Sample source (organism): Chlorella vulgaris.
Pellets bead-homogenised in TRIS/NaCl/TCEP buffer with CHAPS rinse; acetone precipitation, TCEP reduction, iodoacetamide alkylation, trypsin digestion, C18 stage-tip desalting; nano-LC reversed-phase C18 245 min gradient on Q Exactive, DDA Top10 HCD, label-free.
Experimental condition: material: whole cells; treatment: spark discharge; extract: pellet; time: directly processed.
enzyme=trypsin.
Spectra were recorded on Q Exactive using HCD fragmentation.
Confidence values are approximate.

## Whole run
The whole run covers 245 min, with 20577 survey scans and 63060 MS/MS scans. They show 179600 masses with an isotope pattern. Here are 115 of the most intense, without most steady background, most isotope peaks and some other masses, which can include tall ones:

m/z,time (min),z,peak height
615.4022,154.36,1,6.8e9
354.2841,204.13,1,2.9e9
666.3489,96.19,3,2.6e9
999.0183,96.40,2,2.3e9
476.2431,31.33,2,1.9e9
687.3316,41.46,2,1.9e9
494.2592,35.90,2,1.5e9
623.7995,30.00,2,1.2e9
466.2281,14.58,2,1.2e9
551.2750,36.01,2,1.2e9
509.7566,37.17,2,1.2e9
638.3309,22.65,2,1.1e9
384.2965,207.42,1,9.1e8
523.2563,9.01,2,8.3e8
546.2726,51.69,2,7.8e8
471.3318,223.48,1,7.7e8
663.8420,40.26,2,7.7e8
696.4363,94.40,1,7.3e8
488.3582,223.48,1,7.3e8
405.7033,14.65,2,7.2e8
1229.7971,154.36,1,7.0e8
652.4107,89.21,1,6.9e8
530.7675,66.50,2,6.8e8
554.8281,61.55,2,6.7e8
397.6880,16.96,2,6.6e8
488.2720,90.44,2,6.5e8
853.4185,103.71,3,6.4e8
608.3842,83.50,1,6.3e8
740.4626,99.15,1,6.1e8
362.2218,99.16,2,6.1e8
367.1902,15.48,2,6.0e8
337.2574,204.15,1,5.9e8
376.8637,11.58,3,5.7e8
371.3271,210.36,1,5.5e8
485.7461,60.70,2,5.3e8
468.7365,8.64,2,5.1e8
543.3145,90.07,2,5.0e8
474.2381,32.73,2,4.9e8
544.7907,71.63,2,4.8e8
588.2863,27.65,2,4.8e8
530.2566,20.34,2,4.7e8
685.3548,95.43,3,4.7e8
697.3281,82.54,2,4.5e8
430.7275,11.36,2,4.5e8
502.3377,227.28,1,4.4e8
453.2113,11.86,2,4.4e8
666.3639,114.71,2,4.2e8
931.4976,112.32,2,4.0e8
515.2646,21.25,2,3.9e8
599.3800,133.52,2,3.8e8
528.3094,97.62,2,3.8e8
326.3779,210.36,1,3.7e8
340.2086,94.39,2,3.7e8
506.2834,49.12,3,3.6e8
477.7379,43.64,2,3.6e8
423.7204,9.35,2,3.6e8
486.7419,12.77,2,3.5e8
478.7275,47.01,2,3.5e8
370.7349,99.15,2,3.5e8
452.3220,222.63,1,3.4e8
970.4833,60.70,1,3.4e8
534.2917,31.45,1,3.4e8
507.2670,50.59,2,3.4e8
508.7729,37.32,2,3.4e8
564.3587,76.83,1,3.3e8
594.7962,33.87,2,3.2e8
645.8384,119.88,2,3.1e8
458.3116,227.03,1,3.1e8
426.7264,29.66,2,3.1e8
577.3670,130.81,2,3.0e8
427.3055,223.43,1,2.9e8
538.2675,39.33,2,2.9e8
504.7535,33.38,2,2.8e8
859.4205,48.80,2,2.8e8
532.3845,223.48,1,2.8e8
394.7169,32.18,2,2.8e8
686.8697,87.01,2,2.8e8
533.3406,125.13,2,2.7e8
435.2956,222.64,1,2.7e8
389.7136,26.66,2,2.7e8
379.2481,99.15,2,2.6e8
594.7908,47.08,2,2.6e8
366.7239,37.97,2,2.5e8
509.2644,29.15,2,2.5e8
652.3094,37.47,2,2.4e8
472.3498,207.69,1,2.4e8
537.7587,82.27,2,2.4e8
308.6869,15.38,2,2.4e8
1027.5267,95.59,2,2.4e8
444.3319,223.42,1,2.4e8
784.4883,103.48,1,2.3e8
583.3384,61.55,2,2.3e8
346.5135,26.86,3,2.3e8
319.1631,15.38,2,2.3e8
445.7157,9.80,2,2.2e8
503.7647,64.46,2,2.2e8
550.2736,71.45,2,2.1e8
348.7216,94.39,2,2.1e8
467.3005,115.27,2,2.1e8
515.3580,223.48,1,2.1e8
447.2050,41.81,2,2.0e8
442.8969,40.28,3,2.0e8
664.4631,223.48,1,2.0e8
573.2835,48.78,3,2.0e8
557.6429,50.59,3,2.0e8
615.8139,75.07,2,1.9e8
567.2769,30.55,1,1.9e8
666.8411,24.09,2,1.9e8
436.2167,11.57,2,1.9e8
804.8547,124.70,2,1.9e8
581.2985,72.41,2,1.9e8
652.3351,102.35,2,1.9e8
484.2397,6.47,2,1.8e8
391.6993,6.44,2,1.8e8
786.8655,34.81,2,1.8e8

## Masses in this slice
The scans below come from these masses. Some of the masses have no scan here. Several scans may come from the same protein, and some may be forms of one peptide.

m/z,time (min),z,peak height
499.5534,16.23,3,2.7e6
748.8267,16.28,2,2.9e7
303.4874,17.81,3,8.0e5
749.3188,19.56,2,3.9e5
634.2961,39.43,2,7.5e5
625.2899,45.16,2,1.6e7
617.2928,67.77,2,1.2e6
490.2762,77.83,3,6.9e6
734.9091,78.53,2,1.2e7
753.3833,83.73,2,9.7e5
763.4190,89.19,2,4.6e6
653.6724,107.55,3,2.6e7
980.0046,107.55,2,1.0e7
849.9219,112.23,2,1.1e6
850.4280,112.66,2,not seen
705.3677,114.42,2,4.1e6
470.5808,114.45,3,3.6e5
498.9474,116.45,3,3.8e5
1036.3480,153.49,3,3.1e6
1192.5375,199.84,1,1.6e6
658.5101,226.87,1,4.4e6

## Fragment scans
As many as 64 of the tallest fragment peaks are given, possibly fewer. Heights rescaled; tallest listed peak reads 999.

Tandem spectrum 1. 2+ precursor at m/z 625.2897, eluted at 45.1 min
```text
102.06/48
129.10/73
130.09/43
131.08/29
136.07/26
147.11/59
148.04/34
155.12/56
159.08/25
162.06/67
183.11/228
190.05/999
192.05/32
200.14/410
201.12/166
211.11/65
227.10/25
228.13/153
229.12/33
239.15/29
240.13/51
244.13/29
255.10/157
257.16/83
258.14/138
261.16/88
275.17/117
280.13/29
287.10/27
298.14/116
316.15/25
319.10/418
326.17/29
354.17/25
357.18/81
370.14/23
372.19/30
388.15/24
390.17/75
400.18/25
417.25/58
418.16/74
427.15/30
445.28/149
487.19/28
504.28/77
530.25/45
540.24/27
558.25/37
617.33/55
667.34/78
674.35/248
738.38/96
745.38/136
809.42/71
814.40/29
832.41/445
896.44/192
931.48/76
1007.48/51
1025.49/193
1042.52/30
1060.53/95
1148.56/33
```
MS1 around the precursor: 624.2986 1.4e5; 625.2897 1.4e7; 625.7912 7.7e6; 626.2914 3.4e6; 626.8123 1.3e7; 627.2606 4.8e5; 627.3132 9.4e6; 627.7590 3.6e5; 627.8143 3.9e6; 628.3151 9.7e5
Matched peaks: 190.05 b1; 832.41 y9; 319.10 b2; 674.35 y7; 201.12 internal EV-CO; 255.10 b2-CH4SO; 445.28 y4; 258.14 y2-NH3; 745.38 y8; 275.17 y2; 298.14 internal EVS-H2O; 1060.53 y11; 257.16 y2-H2O; 931.48 y10; 390.17 a3; 418.16 b3; 129.10 y1-H2O; 162.06 a1; 211.11 internal EV-H2O; 147.11 y1; 617.33 y6; 102.06 immonium E; 130.09 y1-NH3; 229.12 internal EV; 1042.52 y11-H2O; 814.40 y9-H2O; 131.08 internal SA-CO; 487.19 b4-H2O; 287.10 internal GGDG; 316.15 internal EVS; 159.08 internal SA
Assignment: [+42.0106]-M[+15.9949]EVSAGGDGIQK (99%)

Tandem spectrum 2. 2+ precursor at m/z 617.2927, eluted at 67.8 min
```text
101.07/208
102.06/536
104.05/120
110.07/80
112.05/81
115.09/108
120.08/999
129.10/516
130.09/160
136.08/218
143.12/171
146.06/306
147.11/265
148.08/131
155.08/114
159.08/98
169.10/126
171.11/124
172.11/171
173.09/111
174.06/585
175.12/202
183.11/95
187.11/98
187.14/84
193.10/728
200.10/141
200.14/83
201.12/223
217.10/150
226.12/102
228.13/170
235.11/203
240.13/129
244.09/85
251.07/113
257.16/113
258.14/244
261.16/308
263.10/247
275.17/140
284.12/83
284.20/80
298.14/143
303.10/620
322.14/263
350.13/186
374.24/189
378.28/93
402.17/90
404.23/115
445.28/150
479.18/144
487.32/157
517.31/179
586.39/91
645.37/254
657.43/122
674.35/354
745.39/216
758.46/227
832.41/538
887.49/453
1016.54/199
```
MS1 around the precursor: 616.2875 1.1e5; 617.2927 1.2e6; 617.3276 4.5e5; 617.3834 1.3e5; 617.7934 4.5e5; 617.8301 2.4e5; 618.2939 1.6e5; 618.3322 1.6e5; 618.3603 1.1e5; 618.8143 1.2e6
Compared with scan 1, the neutral mass is about 15.99 Da lighter. Shared peaks include that scan's y1, y2, y4, y7, y8 and y9. Moved by the same mass: that scan's b1 to 174.06, b2 to 303.10, b3 to 402.17.
Matched peaks: 303.10 b2; 174.06 b1; 832.41 y9; 102.06 immonium E; 129.10 y1-H2O; 674.35 y7; 146.06 a1; 147.11 y1; 258.14 y2-NH3; 745.39 y8; 101.07 immonium Q; 130.09 y1-NH3; 445.28 y4; 275.17 y2; 104.05 immonium M; 257.16 y2-H2O; 402.17 b3
Assignment: [+42.0106]-MEVSAGGDGIQK (99%)
Likely interfering peptide: FDENAAVIINK, charge 2, m/z 617.33; its peaks: 261.16 y2; 263.10 b2; 374.24 y3; 487.32 y4; 586.39 y5; 657.43 y6

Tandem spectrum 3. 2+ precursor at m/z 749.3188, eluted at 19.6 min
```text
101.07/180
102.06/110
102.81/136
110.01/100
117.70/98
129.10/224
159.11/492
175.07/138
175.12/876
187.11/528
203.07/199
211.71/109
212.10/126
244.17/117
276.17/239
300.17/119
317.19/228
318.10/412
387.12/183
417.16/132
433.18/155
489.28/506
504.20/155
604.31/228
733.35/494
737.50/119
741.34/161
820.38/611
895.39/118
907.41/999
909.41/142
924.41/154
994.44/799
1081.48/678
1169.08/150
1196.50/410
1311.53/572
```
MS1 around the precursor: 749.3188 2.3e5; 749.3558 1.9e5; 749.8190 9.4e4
Matched peaks: 907.41 y8; 175.12 y1; 994.44 y9; 1081.48 y10; 820.38 y7; 1311.53 y12; 187.11 b2; 489.28 y4; 733.35 y6; 159.11 a2; 318.10 internal SDD; 1196.50 y11; 276.17 y2; 604.31 y5; 203.07 internal SD; 504.20 b5; 175.07 internal SS; 417.16 b4
Assignment: VSDDSSSSQ[+0.9840]DNVTR (98%)

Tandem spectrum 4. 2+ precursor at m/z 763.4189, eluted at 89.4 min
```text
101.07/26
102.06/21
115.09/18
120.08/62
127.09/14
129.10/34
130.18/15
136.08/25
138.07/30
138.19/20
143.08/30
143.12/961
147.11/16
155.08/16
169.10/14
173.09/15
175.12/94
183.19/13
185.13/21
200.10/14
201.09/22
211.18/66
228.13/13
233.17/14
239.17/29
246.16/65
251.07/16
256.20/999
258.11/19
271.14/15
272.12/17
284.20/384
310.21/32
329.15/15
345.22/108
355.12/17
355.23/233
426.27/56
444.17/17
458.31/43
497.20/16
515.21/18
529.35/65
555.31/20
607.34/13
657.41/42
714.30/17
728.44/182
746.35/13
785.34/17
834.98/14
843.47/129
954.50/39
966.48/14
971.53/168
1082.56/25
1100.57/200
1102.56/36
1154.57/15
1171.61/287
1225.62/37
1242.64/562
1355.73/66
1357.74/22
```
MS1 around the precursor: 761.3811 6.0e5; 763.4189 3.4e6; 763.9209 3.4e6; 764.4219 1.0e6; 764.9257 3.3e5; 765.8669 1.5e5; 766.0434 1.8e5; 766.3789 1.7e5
Matched peaks: 256.20 a2; 143.12 a1; 1242.64 y12; 284.20 b2; 1171.61 y11; 355.23 b3; 1100.57 y10; 728.44 y7; 971.53 y9; 843.47 y8; 345.22 y3; 175.12 y1; 1355.73 y13; 529.35 y5; 246.16 y2; 426.27 b4; 458.31 y4; 657.41 y6; 954.50 y9-NH3; 1225.62 y12-NH3; 143.08 internal AA; 101.07 immonium Q; 1082.56 y10-H2O; 201.09 internal AE; 102.06 immonium E; 185.13 internal LA; 555.31 b5; 258.11 internal EQ; 115.09 internal AA-CO; 272.12 internal AAE; 444.17 internal AEQD; 1154.57 y11-NH3; 271.14 internal AQA; 329.15 internal AEQ; 173.09 internal AE-CO; 200.10 internal AQ
Assignment: [+57.0215]-LLAAEQDAQAIVAR (80%) or something else (20%)

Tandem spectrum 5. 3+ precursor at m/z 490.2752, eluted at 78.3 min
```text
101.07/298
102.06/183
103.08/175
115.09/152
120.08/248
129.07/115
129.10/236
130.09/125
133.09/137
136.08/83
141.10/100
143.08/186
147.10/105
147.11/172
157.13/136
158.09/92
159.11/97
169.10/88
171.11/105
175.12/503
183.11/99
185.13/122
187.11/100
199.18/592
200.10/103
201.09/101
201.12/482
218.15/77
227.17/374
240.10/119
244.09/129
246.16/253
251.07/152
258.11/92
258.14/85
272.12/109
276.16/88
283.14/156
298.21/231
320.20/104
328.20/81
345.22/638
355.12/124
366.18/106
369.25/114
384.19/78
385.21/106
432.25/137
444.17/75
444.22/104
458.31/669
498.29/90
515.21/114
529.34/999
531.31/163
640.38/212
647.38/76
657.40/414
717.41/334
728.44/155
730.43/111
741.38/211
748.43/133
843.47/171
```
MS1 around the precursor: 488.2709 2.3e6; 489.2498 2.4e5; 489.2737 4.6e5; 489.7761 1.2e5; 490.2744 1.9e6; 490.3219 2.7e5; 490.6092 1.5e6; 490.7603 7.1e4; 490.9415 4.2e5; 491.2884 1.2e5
Matched peaks: 529.34 y5; 458.31 y4; 345.22 y3; 199.18 a2; 175.12 y1; 657.40 y6; 227.17 b2; 101.07 immonium Q; 246.16 y2; 298.21 b3; 640.38 y6-NH3; 741.38 b7; 143.08 internal AA; 102.06 immonium E; 843.47 y8; 728.44 y7; 115.09 internal AA-CO; 157.13 internal LA-CO; 244.09 internal QD; 185.13 internal LA; 240.10 internal EQ-H2O; 369.25 b4; 272.12 internal AAE; 385.21 internal LAAE; 171.11 internal VA; 200.10 internal AQ; 201.09 internal AE; 158.09 y1-NH3; 258.11 internal EQ; 498.29 b5; 328.20 y3-NH3
Assignment: LLAAEQDAQAIVAR (99%)

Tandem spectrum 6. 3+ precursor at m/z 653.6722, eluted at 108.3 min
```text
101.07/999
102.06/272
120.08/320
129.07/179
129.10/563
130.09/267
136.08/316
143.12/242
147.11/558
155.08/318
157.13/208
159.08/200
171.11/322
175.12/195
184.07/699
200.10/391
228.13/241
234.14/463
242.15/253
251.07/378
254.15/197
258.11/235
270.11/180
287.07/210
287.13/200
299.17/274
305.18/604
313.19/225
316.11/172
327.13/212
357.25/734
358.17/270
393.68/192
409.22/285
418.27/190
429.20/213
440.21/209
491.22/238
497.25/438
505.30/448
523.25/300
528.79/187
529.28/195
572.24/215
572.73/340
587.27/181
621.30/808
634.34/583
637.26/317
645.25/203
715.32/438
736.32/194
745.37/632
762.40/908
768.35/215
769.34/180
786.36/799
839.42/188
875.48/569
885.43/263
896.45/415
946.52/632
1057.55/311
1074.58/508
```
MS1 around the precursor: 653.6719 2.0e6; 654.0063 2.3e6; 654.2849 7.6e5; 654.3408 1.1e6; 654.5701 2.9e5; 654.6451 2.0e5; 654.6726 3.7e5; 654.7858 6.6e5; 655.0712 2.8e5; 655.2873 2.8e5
Matched peaks: 101.07 immonium Q; 762.40 y7; 786.36 b8; 745.37 y7-NH3; 946.52 y9; 305.18 y3; 634.34 y6; 875.48 y8; 129.10 y1-H2O; 147.11 y1; 1074.58 y10; 234.14 y2; 505.30 y5; 715.32 b7; 200.10 internal AQ; 171.11 b2; 1057.55 y10-NH3; 299.17 internal QAV; 102.06 immonium E; 358.17 internal SAQA; 130.09 y1-NH3; 885.43 b9; 242.15 internal IQ; 143.12 a2; 228.13 internal VQ; 258.11 internal QE; 313.19 internal QAI; 768.35 b8-H2O; 429.20 b4; 159.08 internal SA; 287.13 internal SAQ; 529.28 y10-NH3++; 418.27 y4; 528.79 y10-H2O++; 587.27 b6; 769.34 b8-NH3; 316.11 internal GEE
Assignment: LGEESAQAVQAIQESIASK (99%)

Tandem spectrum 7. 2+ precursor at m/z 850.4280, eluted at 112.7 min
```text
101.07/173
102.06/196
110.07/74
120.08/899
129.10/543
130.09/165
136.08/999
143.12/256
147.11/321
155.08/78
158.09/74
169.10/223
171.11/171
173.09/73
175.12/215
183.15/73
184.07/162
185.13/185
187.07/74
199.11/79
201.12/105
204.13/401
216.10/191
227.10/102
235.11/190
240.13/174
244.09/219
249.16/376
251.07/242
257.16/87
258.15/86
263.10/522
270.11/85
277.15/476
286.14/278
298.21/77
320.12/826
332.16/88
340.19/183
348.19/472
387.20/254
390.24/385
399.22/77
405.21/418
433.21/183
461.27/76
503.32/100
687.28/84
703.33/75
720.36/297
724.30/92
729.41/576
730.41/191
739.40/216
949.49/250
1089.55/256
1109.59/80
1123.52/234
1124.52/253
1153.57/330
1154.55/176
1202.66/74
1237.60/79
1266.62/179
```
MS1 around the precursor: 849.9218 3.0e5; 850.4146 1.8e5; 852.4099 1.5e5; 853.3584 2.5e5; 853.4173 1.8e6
Matched peaks: 136.08 immonium Y; 120.08 immonium F; 320.12 b3; 729.41 y7; 129.10 y1-H2O; 263.10 b2; 405.21 a4; 204.13 y2; 390.24 y4; 1153.57 y11; 147.11 y1; 286.14 internal DGI; 1089.55 y11-CH4SO; 143.12 internal GI-CO; 949.49 y9; 102.06 immonium E; 235.11 a2; 433.21 b4; 340.19 internal PEI; 171.11 internal GI; 130.09 y1-NH3; 201.12 internal IS; 227.10 internal PE; 503.32 y5; 199.11 internal PE-CO; 399.22 internal DGIL
Assignment: FDGILGM[+15.9949]GYPEISVGK with an M+1 precursor (99%)

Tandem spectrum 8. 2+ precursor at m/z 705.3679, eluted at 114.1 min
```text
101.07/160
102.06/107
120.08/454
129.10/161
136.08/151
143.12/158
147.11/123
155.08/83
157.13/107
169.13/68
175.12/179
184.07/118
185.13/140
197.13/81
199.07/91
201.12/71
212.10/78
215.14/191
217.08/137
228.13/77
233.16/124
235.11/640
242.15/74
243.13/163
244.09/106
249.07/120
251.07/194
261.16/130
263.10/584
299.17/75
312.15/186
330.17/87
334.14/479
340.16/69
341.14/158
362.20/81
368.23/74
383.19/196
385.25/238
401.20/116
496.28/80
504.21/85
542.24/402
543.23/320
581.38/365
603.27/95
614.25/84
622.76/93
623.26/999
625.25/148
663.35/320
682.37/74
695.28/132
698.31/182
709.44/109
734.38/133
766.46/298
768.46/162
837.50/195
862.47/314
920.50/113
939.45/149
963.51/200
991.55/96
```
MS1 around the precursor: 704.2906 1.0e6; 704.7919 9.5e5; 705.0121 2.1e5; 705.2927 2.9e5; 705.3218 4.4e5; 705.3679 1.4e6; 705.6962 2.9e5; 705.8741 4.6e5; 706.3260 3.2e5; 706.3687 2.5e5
Matched peaks: 235.11 a2; 263.10 b2; 334.14 b3; 120.08 immonium F; 862.47 y7; 963.51 y8; 129.10 y1-H2O; 101.07 immonium Q; 341.14 internal PDQ; 136.08 immonium Y; 147.11 y1; 603.27 internal PDQYV; 504.21 internal PDQY
Assignment: DFALTPDQYVLK (90%)

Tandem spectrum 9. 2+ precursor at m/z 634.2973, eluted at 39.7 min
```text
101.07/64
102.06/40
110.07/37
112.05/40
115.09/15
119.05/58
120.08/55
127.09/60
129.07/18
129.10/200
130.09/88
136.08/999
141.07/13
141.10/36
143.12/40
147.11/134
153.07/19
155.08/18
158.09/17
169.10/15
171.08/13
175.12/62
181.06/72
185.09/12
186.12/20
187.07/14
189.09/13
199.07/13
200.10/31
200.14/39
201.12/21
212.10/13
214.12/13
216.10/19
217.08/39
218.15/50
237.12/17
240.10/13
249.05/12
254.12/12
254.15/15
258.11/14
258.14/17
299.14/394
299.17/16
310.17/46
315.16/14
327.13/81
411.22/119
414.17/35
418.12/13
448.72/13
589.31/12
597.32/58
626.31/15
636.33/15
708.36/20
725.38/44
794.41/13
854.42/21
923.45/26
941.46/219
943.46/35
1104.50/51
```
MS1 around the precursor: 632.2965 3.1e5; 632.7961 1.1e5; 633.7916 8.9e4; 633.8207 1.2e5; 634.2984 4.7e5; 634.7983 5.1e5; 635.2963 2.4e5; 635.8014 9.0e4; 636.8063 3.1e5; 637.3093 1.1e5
Matched peaks: 136.08 immonium Y; 299.14 a2; 941.46 y8; 129.10 y1-H2O; 147.11 y1; 411.22 y3; 130.09 y1-NH3; 327.13 b2; 101.07 immonium Q; 597.32 y5; 1104.50 y9; 310.17 y2; 725.38 y6; 102.06 immonium E; 217.08 internal SE; 414.17 b3; 923.45 y8-H2O; 854.42 y7; 201.12 internal VT; 708.36 y6-NH3; 216.10 internal QS; 258.11 internal EQ; 315.16 internal QSV; 199.07 internal SE-H2O; 240.10 internal EQ-H2O; 189.09 internal SE-CO
Assignment: YYSEQSVTYK (99%)

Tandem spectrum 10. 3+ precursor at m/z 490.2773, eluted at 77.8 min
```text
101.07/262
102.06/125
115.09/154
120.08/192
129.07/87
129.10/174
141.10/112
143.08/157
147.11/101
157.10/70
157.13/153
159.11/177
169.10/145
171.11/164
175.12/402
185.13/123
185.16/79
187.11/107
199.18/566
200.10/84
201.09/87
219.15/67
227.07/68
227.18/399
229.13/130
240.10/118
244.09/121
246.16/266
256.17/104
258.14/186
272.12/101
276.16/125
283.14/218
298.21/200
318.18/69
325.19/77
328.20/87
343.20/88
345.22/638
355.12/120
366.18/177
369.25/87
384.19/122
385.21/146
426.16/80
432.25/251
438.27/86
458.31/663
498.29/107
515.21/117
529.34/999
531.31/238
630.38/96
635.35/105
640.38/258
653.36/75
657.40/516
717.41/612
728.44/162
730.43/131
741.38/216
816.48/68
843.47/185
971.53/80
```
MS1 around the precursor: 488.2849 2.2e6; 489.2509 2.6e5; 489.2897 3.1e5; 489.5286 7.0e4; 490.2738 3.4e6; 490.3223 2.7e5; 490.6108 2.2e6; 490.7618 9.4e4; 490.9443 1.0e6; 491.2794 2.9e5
Same precursor as scan 5. Shared peaks include that scan's y1, y2, y3, y4, y5, y6, y7 and y8.
Matched peaks: 529.34 y5; 458.31 y4; 345.22 y3; 199.18 a2; 657.40 y6; 175.12 y1; 227.18 b2; 246.16 y2; 101.07 immonium Q; 640.38 y6-NH3; 741.38 b7; 298.21 b3; 843.47 y8; 171.11 internal VA; 728.44 y7; 143.08 internal AA; 115.09 internal AA-CO; 157.13 internal LA-CO; 385.21 internal LAAE; 229.13 y2-NH3; 102.06 immonium E; 185.13 internal LA; 244.09 internal QD; 498.29 b5; 256.17 internal LAA; 272.12 internal AAE; 201.09 internal AE; 328.20 y3-NH3; 369.25 b4; 200.10 internal AQ; 971.53 y9
Assignment: LLAAEQDAQAIVAR (99%)

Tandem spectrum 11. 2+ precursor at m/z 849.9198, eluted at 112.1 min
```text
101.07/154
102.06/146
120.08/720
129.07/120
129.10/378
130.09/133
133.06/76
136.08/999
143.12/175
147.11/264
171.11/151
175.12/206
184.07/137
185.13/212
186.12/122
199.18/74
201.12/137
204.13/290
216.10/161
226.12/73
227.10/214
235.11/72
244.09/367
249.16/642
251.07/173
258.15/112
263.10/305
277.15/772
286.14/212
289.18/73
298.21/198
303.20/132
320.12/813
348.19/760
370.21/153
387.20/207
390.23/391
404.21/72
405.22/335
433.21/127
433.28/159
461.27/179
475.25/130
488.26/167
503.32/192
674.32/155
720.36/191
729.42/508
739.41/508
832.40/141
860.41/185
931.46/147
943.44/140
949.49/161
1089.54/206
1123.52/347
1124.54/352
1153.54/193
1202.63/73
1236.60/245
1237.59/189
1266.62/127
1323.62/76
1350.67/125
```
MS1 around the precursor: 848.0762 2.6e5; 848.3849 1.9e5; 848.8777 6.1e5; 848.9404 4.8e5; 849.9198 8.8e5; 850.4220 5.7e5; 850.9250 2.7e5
Matched peaks: 136.08 immonium Y; 320.12 b3; 120.08 immonium F; 729.42 y7; 390.23 y4; 129.10 y1-H2O; 405.22 a4; 263.10 b2; 204.13 y2; 147.11 y1; 286.14 internal DGI; 1153.54 y11; 503.32 y5; 949.49 y9; 102.06 immonium E; 130.09 y1-NH3; 303.20 y3; 475.25 y9++; 433.21 b4; 186.12 y2-H2O; 235.11 a2
Assignment: FDGILGM[+15.9949]GYPEISVGK (99%)
Likely interfering peptide: DQESTGFAWWAGNAR, charge 2, m/z 848.38; its peaks: 175.12 y1; 244.09 b2; 488.26 y5; 860.41 y7; 931.46 y8; 1323.62 y12

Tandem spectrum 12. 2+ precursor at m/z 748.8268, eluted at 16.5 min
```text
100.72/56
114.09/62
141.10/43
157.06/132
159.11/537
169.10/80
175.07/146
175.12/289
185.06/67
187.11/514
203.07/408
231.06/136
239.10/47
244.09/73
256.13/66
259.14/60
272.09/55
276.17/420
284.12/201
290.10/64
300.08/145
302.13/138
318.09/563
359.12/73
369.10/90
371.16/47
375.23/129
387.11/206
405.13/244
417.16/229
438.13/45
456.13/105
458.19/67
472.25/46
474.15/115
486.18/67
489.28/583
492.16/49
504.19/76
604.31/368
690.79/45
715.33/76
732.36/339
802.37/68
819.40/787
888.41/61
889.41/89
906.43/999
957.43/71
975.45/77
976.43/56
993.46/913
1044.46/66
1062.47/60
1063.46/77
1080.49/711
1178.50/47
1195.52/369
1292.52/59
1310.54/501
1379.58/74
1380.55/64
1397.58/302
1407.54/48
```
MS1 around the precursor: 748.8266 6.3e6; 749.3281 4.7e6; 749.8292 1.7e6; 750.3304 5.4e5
Against scan 3, the neutral mass is about 0.98 Da lighter. Recurring here: that scan's b2, b4, b5, y1, y2, y4 and y5. Shifted by that mass: scan 3's y6 to 732.36, y7 to 819.40, y8 to 906.43, y9 to 993.46, y10 to 1080.49.
Matched peaks: 906.43 y8; 993.46 y9; 819.40 y7; 1080.49 y10; 489.28 y4; 318.09 internal SDD; 159.11 a2; 187.11 b2; 1310.54 y12; 276.17 y2; 203.07 internal SD; 1195.52 y11; 604.31 y5; 732.36 y6; 1397.58 y13; 175.12 y1; 405.13 internal SDDS; 417.16 b4; 284.12 b3-H2O; 175.07 internal SS; 300.08 internal SDD-H2O; 302.13 b3; 231.06 internal DD; 157.06 internal SS-H2O; 375.23 y3; 889.41 y8-NH3; 169.10 b2-H2O; 975.45 y9-H2O; 1063.46 y10-NH3; 504.19 b5; 244.09 internal QD; 802.37 y7-NH3; 486.18 b5-H2O; 185.06 internal SD-H2O; 1380.55 y13-NH3; 290.10 internal DSS; 888.41 y8-H2O; 259.14 y2-NH3; 976.43 y9-NH3; 272.09 internal DSS-H2O; 1178.50 y11-NH3; 472.25 y4-NH3; 690.79 y13-NH3++
Assignment: VSDDSSSSQDNVTR (99%)

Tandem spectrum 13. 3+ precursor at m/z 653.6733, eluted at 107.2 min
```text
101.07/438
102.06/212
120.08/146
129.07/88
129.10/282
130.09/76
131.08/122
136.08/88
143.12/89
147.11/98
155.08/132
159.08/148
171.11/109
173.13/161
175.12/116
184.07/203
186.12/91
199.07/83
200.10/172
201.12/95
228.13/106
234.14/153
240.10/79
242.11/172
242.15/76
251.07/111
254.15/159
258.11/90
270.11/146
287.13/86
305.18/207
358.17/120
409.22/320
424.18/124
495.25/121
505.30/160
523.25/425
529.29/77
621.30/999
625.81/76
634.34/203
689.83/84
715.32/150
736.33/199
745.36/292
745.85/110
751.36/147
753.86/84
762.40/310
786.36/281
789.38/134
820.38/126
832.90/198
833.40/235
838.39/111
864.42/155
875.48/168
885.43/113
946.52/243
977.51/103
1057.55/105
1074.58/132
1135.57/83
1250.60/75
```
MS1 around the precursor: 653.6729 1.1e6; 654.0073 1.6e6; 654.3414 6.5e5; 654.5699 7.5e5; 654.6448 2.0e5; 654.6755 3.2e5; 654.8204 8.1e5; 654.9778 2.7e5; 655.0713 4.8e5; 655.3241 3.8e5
The same precursor as scan 6. Recurring here: scan 6's y2, y3, y5, y6, y7, y8, y9 and y10.
Matched peaks: 101.07 immonium Q; 762.40 y7; 129.10 y1-H2O; 786.36 b8; 946.52 y9; 102.06 immonium E; 305.18 y3; 634.34 y6; 875.48 y8; 505.30 y5; 234.14 y2; 715.32 b7; 1074.58 y10; 358.17 internal SAQA; 885.43 b9; 171.11 b2; 1057.55 y10-NH3; 147.11 y1; 201.12 y4-NH3++; 143.12 a2; 287.13 internal SAQ; 130.09 y1-NH3
Assignment: LGEESAQAVQAIQESIASK (99%)

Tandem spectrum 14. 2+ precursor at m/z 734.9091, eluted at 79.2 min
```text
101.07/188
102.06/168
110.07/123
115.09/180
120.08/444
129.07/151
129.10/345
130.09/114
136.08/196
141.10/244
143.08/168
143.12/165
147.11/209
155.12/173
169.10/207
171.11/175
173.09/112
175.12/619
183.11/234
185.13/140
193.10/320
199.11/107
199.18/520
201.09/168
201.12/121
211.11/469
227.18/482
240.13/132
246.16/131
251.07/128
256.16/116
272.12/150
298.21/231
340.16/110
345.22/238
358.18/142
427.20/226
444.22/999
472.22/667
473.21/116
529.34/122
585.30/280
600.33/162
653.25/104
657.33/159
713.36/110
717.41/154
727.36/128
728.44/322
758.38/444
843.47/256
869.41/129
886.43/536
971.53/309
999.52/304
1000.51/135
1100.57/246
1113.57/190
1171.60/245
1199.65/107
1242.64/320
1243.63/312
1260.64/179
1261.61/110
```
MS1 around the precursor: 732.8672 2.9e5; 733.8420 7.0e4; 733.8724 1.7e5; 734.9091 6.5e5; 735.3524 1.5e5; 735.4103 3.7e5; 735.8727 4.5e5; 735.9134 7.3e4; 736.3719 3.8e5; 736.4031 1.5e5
The same neutral mass as scan 5, at another charge. Shared peaks include scan 5's b2, b3, y1, y2, y3, y5, y7 and y8.
Matched peaks: 175.12 y1; 199.18 a2; 227.18 b2; 728.44 y7; 1242.64 y12; 971.53 y9; 843.47 y8; 1100.57 y10; 1171.60 y11; 345.22 y3; 298.21 b3; 101.07 immonium Q; 102.06 immonium E; 272.12 internal AAE; 246.16 y2; 529.34 y5; 256.16 internal LAA
Assignment: LLAAEQDAQAIVAR (99%)

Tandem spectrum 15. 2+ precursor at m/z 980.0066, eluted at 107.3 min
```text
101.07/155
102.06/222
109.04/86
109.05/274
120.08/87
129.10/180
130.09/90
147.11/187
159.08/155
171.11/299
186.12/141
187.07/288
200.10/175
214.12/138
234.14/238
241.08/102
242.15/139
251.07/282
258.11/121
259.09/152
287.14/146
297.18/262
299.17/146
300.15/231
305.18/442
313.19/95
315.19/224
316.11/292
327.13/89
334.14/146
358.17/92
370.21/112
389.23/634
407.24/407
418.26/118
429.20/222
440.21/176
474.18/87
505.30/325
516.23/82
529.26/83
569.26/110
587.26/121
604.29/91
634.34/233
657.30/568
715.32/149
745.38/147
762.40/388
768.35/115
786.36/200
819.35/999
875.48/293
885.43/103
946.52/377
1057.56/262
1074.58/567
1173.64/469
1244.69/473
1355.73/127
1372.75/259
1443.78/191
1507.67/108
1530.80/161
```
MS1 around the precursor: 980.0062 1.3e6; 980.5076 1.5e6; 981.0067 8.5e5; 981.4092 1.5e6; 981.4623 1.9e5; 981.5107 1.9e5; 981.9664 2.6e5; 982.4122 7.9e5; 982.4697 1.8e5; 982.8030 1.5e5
The same neutral mass as scan 13, at another charge and at about the same time. Shared peaks include that scan's y2, y3, y5, y6, y7, y8, y9 and y10.
Matched peaks: 1074.58 y10; 1244.69 y12; 1173.64 y11; 305.18 y3; 762.40 y7; 946.52 y9; 505.30 y5; 171.11 b2; 875.48 y8; 316.11 internal GEE; 187.07 internal GE; 1057.56 y10-NH3; 1372.75 y13; 234.14 y2; 634.34 y6; 300.15 b3; 102.06 immonium E; 429.20 b4; 786.36 b8; 1443.78 y14; 147.11 y1; 129.10 y1-H2O; 200.10 internal AQ; 1530.80 y15; 159.08 internal SA; 101.07 immonium Q; 259.09 internal EE; 715.32 b7; 745.38 y7-NH3; 299.17 internal QAV; 287.14 internal SAQ; 242.15 internal IQ; 1355.73 y13-NH3; 258.11 internal QE; 587.26 b6; 418.26 y4; 768.35 b8-H2O; 370.21 internal AQAV; 569.26 b6-H2O; 885.43 b9; 241.08 internal EE-H2O; 313.19 internal QAI; 358.17 internal SAQA; 130.09 y1-NH3; 516.23 b5
Assignment: LGEESAQAVQAIQESIASK (99%)

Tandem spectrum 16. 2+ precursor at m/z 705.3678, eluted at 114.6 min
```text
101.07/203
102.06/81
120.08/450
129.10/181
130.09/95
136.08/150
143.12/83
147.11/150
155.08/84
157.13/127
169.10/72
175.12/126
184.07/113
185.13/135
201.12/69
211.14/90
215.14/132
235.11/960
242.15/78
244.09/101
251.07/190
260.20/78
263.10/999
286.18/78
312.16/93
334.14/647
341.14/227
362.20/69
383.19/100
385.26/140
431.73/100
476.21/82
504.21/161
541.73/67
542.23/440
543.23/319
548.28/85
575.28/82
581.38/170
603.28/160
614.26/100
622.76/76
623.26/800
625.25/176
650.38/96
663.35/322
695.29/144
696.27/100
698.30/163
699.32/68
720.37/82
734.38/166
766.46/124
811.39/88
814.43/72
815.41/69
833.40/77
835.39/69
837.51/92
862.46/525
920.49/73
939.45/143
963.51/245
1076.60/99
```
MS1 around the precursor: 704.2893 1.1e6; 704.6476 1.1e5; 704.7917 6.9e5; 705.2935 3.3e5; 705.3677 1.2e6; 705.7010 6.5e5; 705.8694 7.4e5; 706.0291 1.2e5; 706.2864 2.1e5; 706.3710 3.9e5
The same precursor as scan 8. The peaks in common include that scan's b2, b3, y1, y7 and y8.
Matched peaks: 263.10 b2; 235.11 a2; 334.14 b3; 862.46 y7; 120.08 immonium F; 963.51 y8; 341.14 internal PDQ; 101.07 immonium Q; 129.10 y1-H2O; 504.21 internal PDQY; 603.28 internal PDQYV; 147.11 y1; 136.08 immonium Y; 431.73 y7++; 1076.60 y9; 650.38 y5; 130.09 y1-NH3; 548.28 b5; 286.18 internal ALT; 260.20 y2
Assignment: DFALTPDQYVLK (99%)

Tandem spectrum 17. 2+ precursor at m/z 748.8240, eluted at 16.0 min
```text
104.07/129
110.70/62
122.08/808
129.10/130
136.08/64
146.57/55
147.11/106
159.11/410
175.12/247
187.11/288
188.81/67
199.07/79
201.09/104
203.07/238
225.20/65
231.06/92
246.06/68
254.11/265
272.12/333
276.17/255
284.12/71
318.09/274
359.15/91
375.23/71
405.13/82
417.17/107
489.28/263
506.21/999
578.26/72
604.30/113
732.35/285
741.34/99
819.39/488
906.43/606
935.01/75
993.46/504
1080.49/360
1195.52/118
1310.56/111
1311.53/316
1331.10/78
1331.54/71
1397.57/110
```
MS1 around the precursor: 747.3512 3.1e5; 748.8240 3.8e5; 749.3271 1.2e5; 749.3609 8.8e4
The same precursor as scan 12. Shared peaks include that scan's y6, y7, y8, y9, y10, y11, y12 and y13.
Matched peaks: 906.43 y8; 993.46 y9; 819.39 y7; 159.11 a2; 1080.49 y10; 187.11 b2; 732.35 y6; 318.09 internal SDD; 489.28 y4; 276.17 y2; 175.12 y1; 203.07 internal SD; 1195.52 y11; 604.30 y5; 1310.56 y12; 1397.57 y13; 417.17 b4; 231.06 internal DD; 284.12 b3-H2O; 375.23 y3
Assignment: VSDDSSSSQDNVTR (99%)

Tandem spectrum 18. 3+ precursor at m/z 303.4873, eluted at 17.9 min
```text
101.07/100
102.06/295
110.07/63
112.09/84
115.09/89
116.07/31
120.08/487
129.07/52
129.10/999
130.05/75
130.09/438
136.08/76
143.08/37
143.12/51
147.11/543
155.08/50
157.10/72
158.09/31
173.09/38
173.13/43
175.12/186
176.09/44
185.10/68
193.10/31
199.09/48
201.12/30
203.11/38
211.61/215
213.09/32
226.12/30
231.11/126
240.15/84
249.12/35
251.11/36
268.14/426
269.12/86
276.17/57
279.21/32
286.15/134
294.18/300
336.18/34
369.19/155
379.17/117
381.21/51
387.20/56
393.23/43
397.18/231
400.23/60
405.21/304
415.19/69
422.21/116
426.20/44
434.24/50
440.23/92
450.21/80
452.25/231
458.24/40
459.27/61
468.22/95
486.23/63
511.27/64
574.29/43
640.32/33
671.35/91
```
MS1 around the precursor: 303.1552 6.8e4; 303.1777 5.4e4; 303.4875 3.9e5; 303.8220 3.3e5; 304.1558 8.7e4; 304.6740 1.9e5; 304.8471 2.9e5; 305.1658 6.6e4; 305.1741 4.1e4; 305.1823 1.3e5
Matched peaks: 129.10 y1-H2O; 147.11 y1; 120.08 immonium F; 130.09 y1-NH3; 268.14 b2-H2O; 405.21 y3-H2O; 294.18 y2; 102.06 a1; 397.18 b3-H2O; 286.15 b2; 468.22 b4-H2O; 112.09 immonium R-NH3; 415.19 b3; 486.23 b4; 276.17 y2-H2O; 387.20 a3; 199.09 b3-H2O++; 458.24 a4; 203.11 y3-H2O++
Assignment: EREAEFK (99%)

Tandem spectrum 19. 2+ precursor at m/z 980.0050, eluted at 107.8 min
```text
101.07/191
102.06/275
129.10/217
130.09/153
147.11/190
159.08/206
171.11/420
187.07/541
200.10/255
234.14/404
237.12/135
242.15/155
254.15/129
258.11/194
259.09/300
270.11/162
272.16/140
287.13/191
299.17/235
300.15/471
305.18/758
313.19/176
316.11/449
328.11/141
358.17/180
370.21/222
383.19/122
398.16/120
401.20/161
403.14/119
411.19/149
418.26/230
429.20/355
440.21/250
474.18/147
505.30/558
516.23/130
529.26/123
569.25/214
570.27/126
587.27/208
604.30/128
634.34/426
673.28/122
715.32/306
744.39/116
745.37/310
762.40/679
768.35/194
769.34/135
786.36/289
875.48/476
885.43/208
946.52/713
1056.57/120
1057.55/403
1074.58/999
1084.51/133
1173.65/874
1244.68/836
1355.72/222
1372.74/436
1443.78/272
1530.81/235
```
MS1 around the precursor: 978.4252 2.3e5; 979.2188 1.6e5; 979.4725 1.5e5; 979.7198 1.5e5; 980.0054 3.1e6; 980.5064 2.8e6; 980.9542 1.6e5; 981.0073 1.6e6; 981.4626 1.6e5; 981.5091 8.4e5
Same neutral mass as scan 6, in a different charge state and at about the same time. Shared peaks include that scan's y3, y4, y5, y6, y7, y8, y9 and y10.
Matched peaks: 1074.58 y10; 1173.65 y11; 1244.68 y12; 305.18 y3; 946.52 y9; 762.40 y7; 505.30 y5; 187.07 internal GE; 875.48 y8; 300.15 b3; 316.11 internal GEE; 1372.74 y13; 634.34 y6; 171.11 b2; 234.14 y2; 1057.55 y10-NH3; 429.20 b4; 745.37 y7-NH3; 715.32 b7; 259.09 internal EE; 786.36 b8; 102.06 immonium E; 1443.78 y14; 200.10 internal AQ; 299.17 internal QAV; 1530.81 y15; 418.26 y4; 1355.72 y13-NH3; 370.21 internal AQAV; 129.10 y1-H2O; 569.25 b6-H2O; 885.43 b9; 587.27 b6; 159.08 internal SA; 258.11 internal QE; 768.35 b8-H2O; 287.13 internal SAQ; 101.07 immonium Q; 147.11 y1; 358.17 internal SAQA; 313.19 internal QAI; 401.20 a4; 242.15 internal IQ; 130.09 y1-NH3; 411.19 b4-H2O; 272.16 a3; 769.34 b8-NH3; 516.23 b5; 1056.57 y10-H2O; 403.14 internal GEES; 744.39 y7-H2O
Assignment: LGEESAQAVQAIQESIASK (99%)

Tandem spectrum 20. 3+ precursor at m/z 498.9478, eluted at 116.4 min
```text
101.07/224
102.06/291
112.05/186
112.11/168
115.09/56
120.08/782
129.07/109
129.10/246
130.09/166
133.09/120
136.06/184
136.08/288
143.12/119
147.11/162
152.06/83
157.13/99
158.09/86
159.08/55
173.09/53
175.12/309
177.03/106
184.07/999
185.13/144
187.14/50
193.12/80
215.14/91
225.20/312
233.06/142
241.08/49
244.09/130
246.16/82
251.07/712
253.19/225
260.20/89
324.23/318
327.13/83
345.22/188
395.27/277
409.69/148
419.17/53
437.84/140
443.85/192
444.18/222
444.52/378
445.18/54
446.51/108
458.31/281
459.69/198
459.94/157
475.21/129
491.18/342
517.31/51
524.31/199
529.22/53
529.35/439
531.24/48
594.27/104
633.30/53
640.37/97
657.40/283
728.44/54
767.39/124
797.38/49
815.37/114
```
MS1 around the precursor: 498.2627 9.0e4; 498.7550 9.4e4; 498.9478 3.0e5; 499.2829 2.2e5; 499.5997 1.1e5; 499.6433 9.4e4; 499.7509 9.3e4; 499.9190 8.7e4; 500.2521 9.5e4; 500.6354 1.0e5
Compared with scan 10, this peptide measures about 26.01 Da heavier. Shared peaks include that scan's y1, y2, y3, y4, y5, y6 and y7. Shifted by that mass: that scan's b2 to 253.19, b3 to 324.23, b4 to 395.27, b5 to 524.31, b7 to 767.39.
Matched peaks: 529.35 y5; 324.23 b3; 225.20 a2; 175.12 y1; 102.06 immonium E; 657.40 y6; 458.31 y4; 395.27 b4; 253.19 b2; 101.07 immonium Q; 524.31 b5; 345.22 y3; 112.11 a1; 767.39 b7; 640.37 y6-NH3; 158.09 y1-NH3; 246.16 y2; 728.44 y7
Assignment: [+26.0157]-LLAAEQDAQAIVAR (90%)

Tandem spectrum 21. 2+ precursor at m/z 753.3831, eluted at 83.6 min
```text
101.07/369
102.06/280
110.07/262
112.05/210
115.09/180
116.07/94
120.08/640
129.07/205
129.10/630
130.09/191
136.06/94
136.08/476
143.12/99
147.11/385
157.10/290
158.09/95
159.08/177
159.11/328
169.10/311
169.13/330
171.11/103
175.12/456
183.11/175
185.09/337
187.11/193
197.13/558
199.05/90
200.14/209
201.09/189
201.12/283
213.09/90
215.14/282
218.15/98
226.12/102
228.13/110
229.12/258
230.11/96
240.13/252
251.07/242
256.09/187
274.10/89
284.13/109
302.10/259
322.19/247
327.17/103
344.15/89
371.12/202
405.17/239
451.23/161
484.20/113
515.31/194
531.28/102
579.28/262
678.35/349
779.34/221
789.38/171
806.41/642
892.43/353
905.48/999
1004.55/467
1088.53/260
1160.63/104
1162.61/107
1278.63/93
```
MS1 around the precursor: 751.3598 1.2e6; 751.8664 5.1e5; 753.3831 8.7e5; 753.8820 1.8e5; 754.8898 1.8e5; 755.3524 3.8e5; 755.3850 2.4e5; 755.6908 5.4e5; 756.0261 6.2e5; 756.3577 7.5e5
Matched peaks: 905.48 y7; 806.41 y6; 120.08 immonium F; 1004.55 y8; 175.12 y1; 101.07 immonium Q; 678.35 y5; 201.12 a2; 102.06 immonium E; 579.28 y4; 229.12 b2; 322.19 y2; 256.09 internal DGT-H2O; 789.38 y6-NH3; 451.23 y3; 484.20 b5-H2O; 1162.61 y10; 158.09 y1-NH3; 344.15 b3; 274.10 internal DGT
Assignment: LDDGTVVQVQEFR (99%)

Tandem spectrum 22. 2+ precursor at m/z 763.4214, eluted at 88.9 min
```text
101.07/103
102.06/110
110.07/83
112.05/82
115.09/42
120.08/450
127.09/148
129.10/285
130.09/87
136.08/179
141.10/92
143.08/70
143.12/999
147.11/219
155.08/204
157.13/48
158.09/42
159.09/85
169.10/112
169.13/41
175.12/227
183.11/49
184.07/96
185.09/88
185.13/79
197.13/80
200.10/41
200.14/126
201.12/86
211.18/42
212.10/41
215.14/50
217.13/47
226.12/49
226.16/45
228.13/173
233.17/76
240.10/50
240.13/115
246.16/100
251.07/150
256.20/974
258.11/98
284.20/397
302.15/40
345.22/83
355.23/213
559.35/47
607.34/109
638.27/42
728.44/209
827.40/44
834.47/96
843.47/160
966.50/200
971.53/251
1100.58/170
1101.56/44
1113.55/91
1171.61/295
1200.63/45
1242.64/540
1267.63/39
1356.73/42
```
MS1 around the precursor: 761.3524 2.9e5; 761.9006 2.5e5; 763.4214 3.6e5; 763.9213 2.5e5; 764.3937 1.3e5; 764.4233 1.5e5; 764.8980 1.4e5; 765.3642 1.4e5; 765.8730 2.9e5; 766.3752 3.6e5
Relative to scan 10, the neutral mass is about 57.02 Da heavier. Shared peaks include scan 10's y1, y2, y3, y7, y8 and y9. Shifted by that mass: that scan's b2 to 284.20, b3 to 355.23.
Matched peaks: 143.12 a1; 256.20 a2; 1242.64 y12; 284.20 b2; 1171.61 y11; 971.53 y9; 175.12 y1; 355.23 b3; 728.44 y7; 843.47 y8; 102.06 immonium E; 101.07 immonium Q; 246.16 y2; 258.11 internal EQ; 345.22 y3; 185.13 internal LA; 143.08 internal AA; 240.10 internal EQ-H2O; 157.13 internal LA-CO; 158.09 y1-NH3; 115.09 internal AA-CO; 200.10 internal AQ
Assignment: [+57.0215]-LLAAEQDAQAIVAR (50%) or something else (50%)

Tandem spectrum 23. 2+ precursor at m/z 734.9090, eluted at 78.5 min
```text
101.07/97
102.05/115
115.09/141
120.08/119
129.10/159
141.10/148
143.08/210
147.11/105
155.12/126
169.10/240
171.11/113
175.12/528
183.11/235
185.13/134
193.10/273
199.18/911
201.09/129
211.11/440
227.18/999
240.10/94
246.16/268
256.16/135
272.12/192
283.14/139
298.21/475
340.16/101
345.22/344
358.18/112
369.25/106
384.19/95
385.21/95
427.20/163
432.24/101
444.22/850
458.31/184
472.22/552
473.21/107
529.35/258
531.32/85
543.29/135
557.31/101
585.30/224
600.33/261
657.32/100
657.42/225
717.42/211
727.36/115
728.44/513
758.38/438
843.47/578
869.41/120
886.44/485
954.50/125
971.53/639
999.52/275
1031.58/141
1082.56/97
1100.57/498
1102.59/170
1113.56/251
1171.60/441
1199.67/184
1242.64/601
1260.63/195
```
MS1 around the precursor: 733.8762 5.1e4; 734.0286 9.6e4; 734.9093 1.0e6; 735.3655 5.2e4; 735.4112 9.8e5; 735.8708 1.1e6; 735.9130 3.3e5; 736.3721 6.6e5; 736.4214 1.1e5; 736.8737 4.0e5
Same precursor as scan 14. Recurring here: scan 14's y3, y5, y7, y8, y9, y10, y11 and y12.
Matched peaks: 227.18 b2; 199.18 a2; 971.53 y9; 1242.64 y12; 843.47 y8; 175.12 y1; 728.44 y7; 1100.57 y10; 298.21 b3; 1171.60 y11; 345.22 y3; 246.16 y2; 529.35 y5; 143.08 internal AA; 272.12 internal AAE; 458.31 y4; 115.09 internal AA-CO; 256.16 internal LAA; 185.13 internal LA; 201.09 internal AE; 954.50 y9-NH3; 102.05 immonium E; 171.11 internal VA; 369.25 b4; 101.07 immonium Q; 1082.56 y10-H2O; 385.21 internal LAAE
Assignment: LLAAEQDAQAIVAR (99%)

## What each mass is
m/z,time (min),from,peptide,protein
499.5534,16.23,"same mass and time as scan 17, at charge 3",VSDDSSSSQDNVTR,V-type proton ATPase subunit G (A0A9D4YUD8)
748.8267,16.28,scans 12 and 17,VSDDSSSSQDNVTR,V-type proton ATPase subunit G (A0A9D4YUD8)
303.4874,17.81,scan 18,EREAEFK,V-type proton ATPase subunit G (A0A9D4YUD8)
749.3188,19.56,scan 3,VSDDSSSSQ[+0.9840]DNVTR,V-type proton ATPase subunit G (A0A9D4YUD8)
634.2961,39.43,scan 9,YYSEQSVTYK,Uncharacterized protein (A0A9D4U009)
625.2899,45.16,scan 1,[+42.0106]-M[+15.9949]EVSAGGDGIQK,V-type proton ATPase subunit G (A0A9D4YUD8)
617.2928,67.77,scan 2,[+42.0106]-MEVSAGGDGIQK,V-type proton ATPase subunit G (A0A9D4YUD8)
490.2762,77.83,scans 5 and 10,LLAAEQDAQAIVAR,V-type proton ATPase subunit G (A0A9D4YUD8)
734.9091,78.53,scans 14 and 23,LLAAEQDAQAIVAR,V-type proton ATPase subunit G (A0A9D4YUD8)
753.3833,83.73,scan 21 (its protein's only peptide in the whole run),LDDGTVVQVQEFR,Uncharacterized protein (A0A9D4YW92) (rests on one peptide)
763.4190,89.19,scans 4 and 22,[+57.0215]-LLAAEQDAQAIVAR (uncertain),"V-type proton ATPase subunit G (A0A9D4YUD8), if the peptide is right"
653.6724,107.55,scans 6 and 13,LGEESAQAVQAIQESIASK,V-type proton ATPase subunit G (A0A9D4YUD8)
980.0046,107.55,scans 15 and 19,LGEESAQAVQAIQESIASK,V-type proton ATPase subunit G (A0A9D4YUD8)
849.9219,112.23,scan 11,FDGILGM[+15.9949]GYPEISVGK,Uncharacterized protein (A0A9D4U009)
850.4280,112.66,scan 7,FDGILGM[+15.9949]GYPEISVGK with an M+1 precursor,Uncharacterized protein (A0A9D4U009)
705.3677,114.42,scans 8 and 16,DFALTPDQYVLK,Uncharacterized protein (A0A9D4U009)
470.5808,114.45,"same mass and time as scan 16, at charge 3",DFALTPDQYVLK,Uncharacterized protein (A0A9D4U009)
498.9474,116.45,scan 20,[+26.0157]-LLAAEQDAQAIVAR,V-type proton ATPase subunit G (A0A9D4YUD8)
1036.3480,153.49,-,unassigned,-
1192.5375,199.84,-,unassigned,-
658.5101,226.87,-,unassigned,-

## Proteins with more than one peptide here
- Scans 1, 2, 3, 5, 6, 10, 12, 13, 14, 15, 17, 18, 19, 20 and 23: 5 peptides of V-type proton ATPase subunit G (D9Q98_008603, A0A9D4YUD8). These scans cover residues 1-26, 52-58 and 61-93 of its 113 residues. Scans 4 and 22 may belong here too.
- Scans 7, 8, 9, 11 and 16: 3 peptides of Uncharacterized protein (D9Q98_001394, A0A9D4U009). These scans cover residues 120-129, 181-196 and 464-475 of its 530 residues.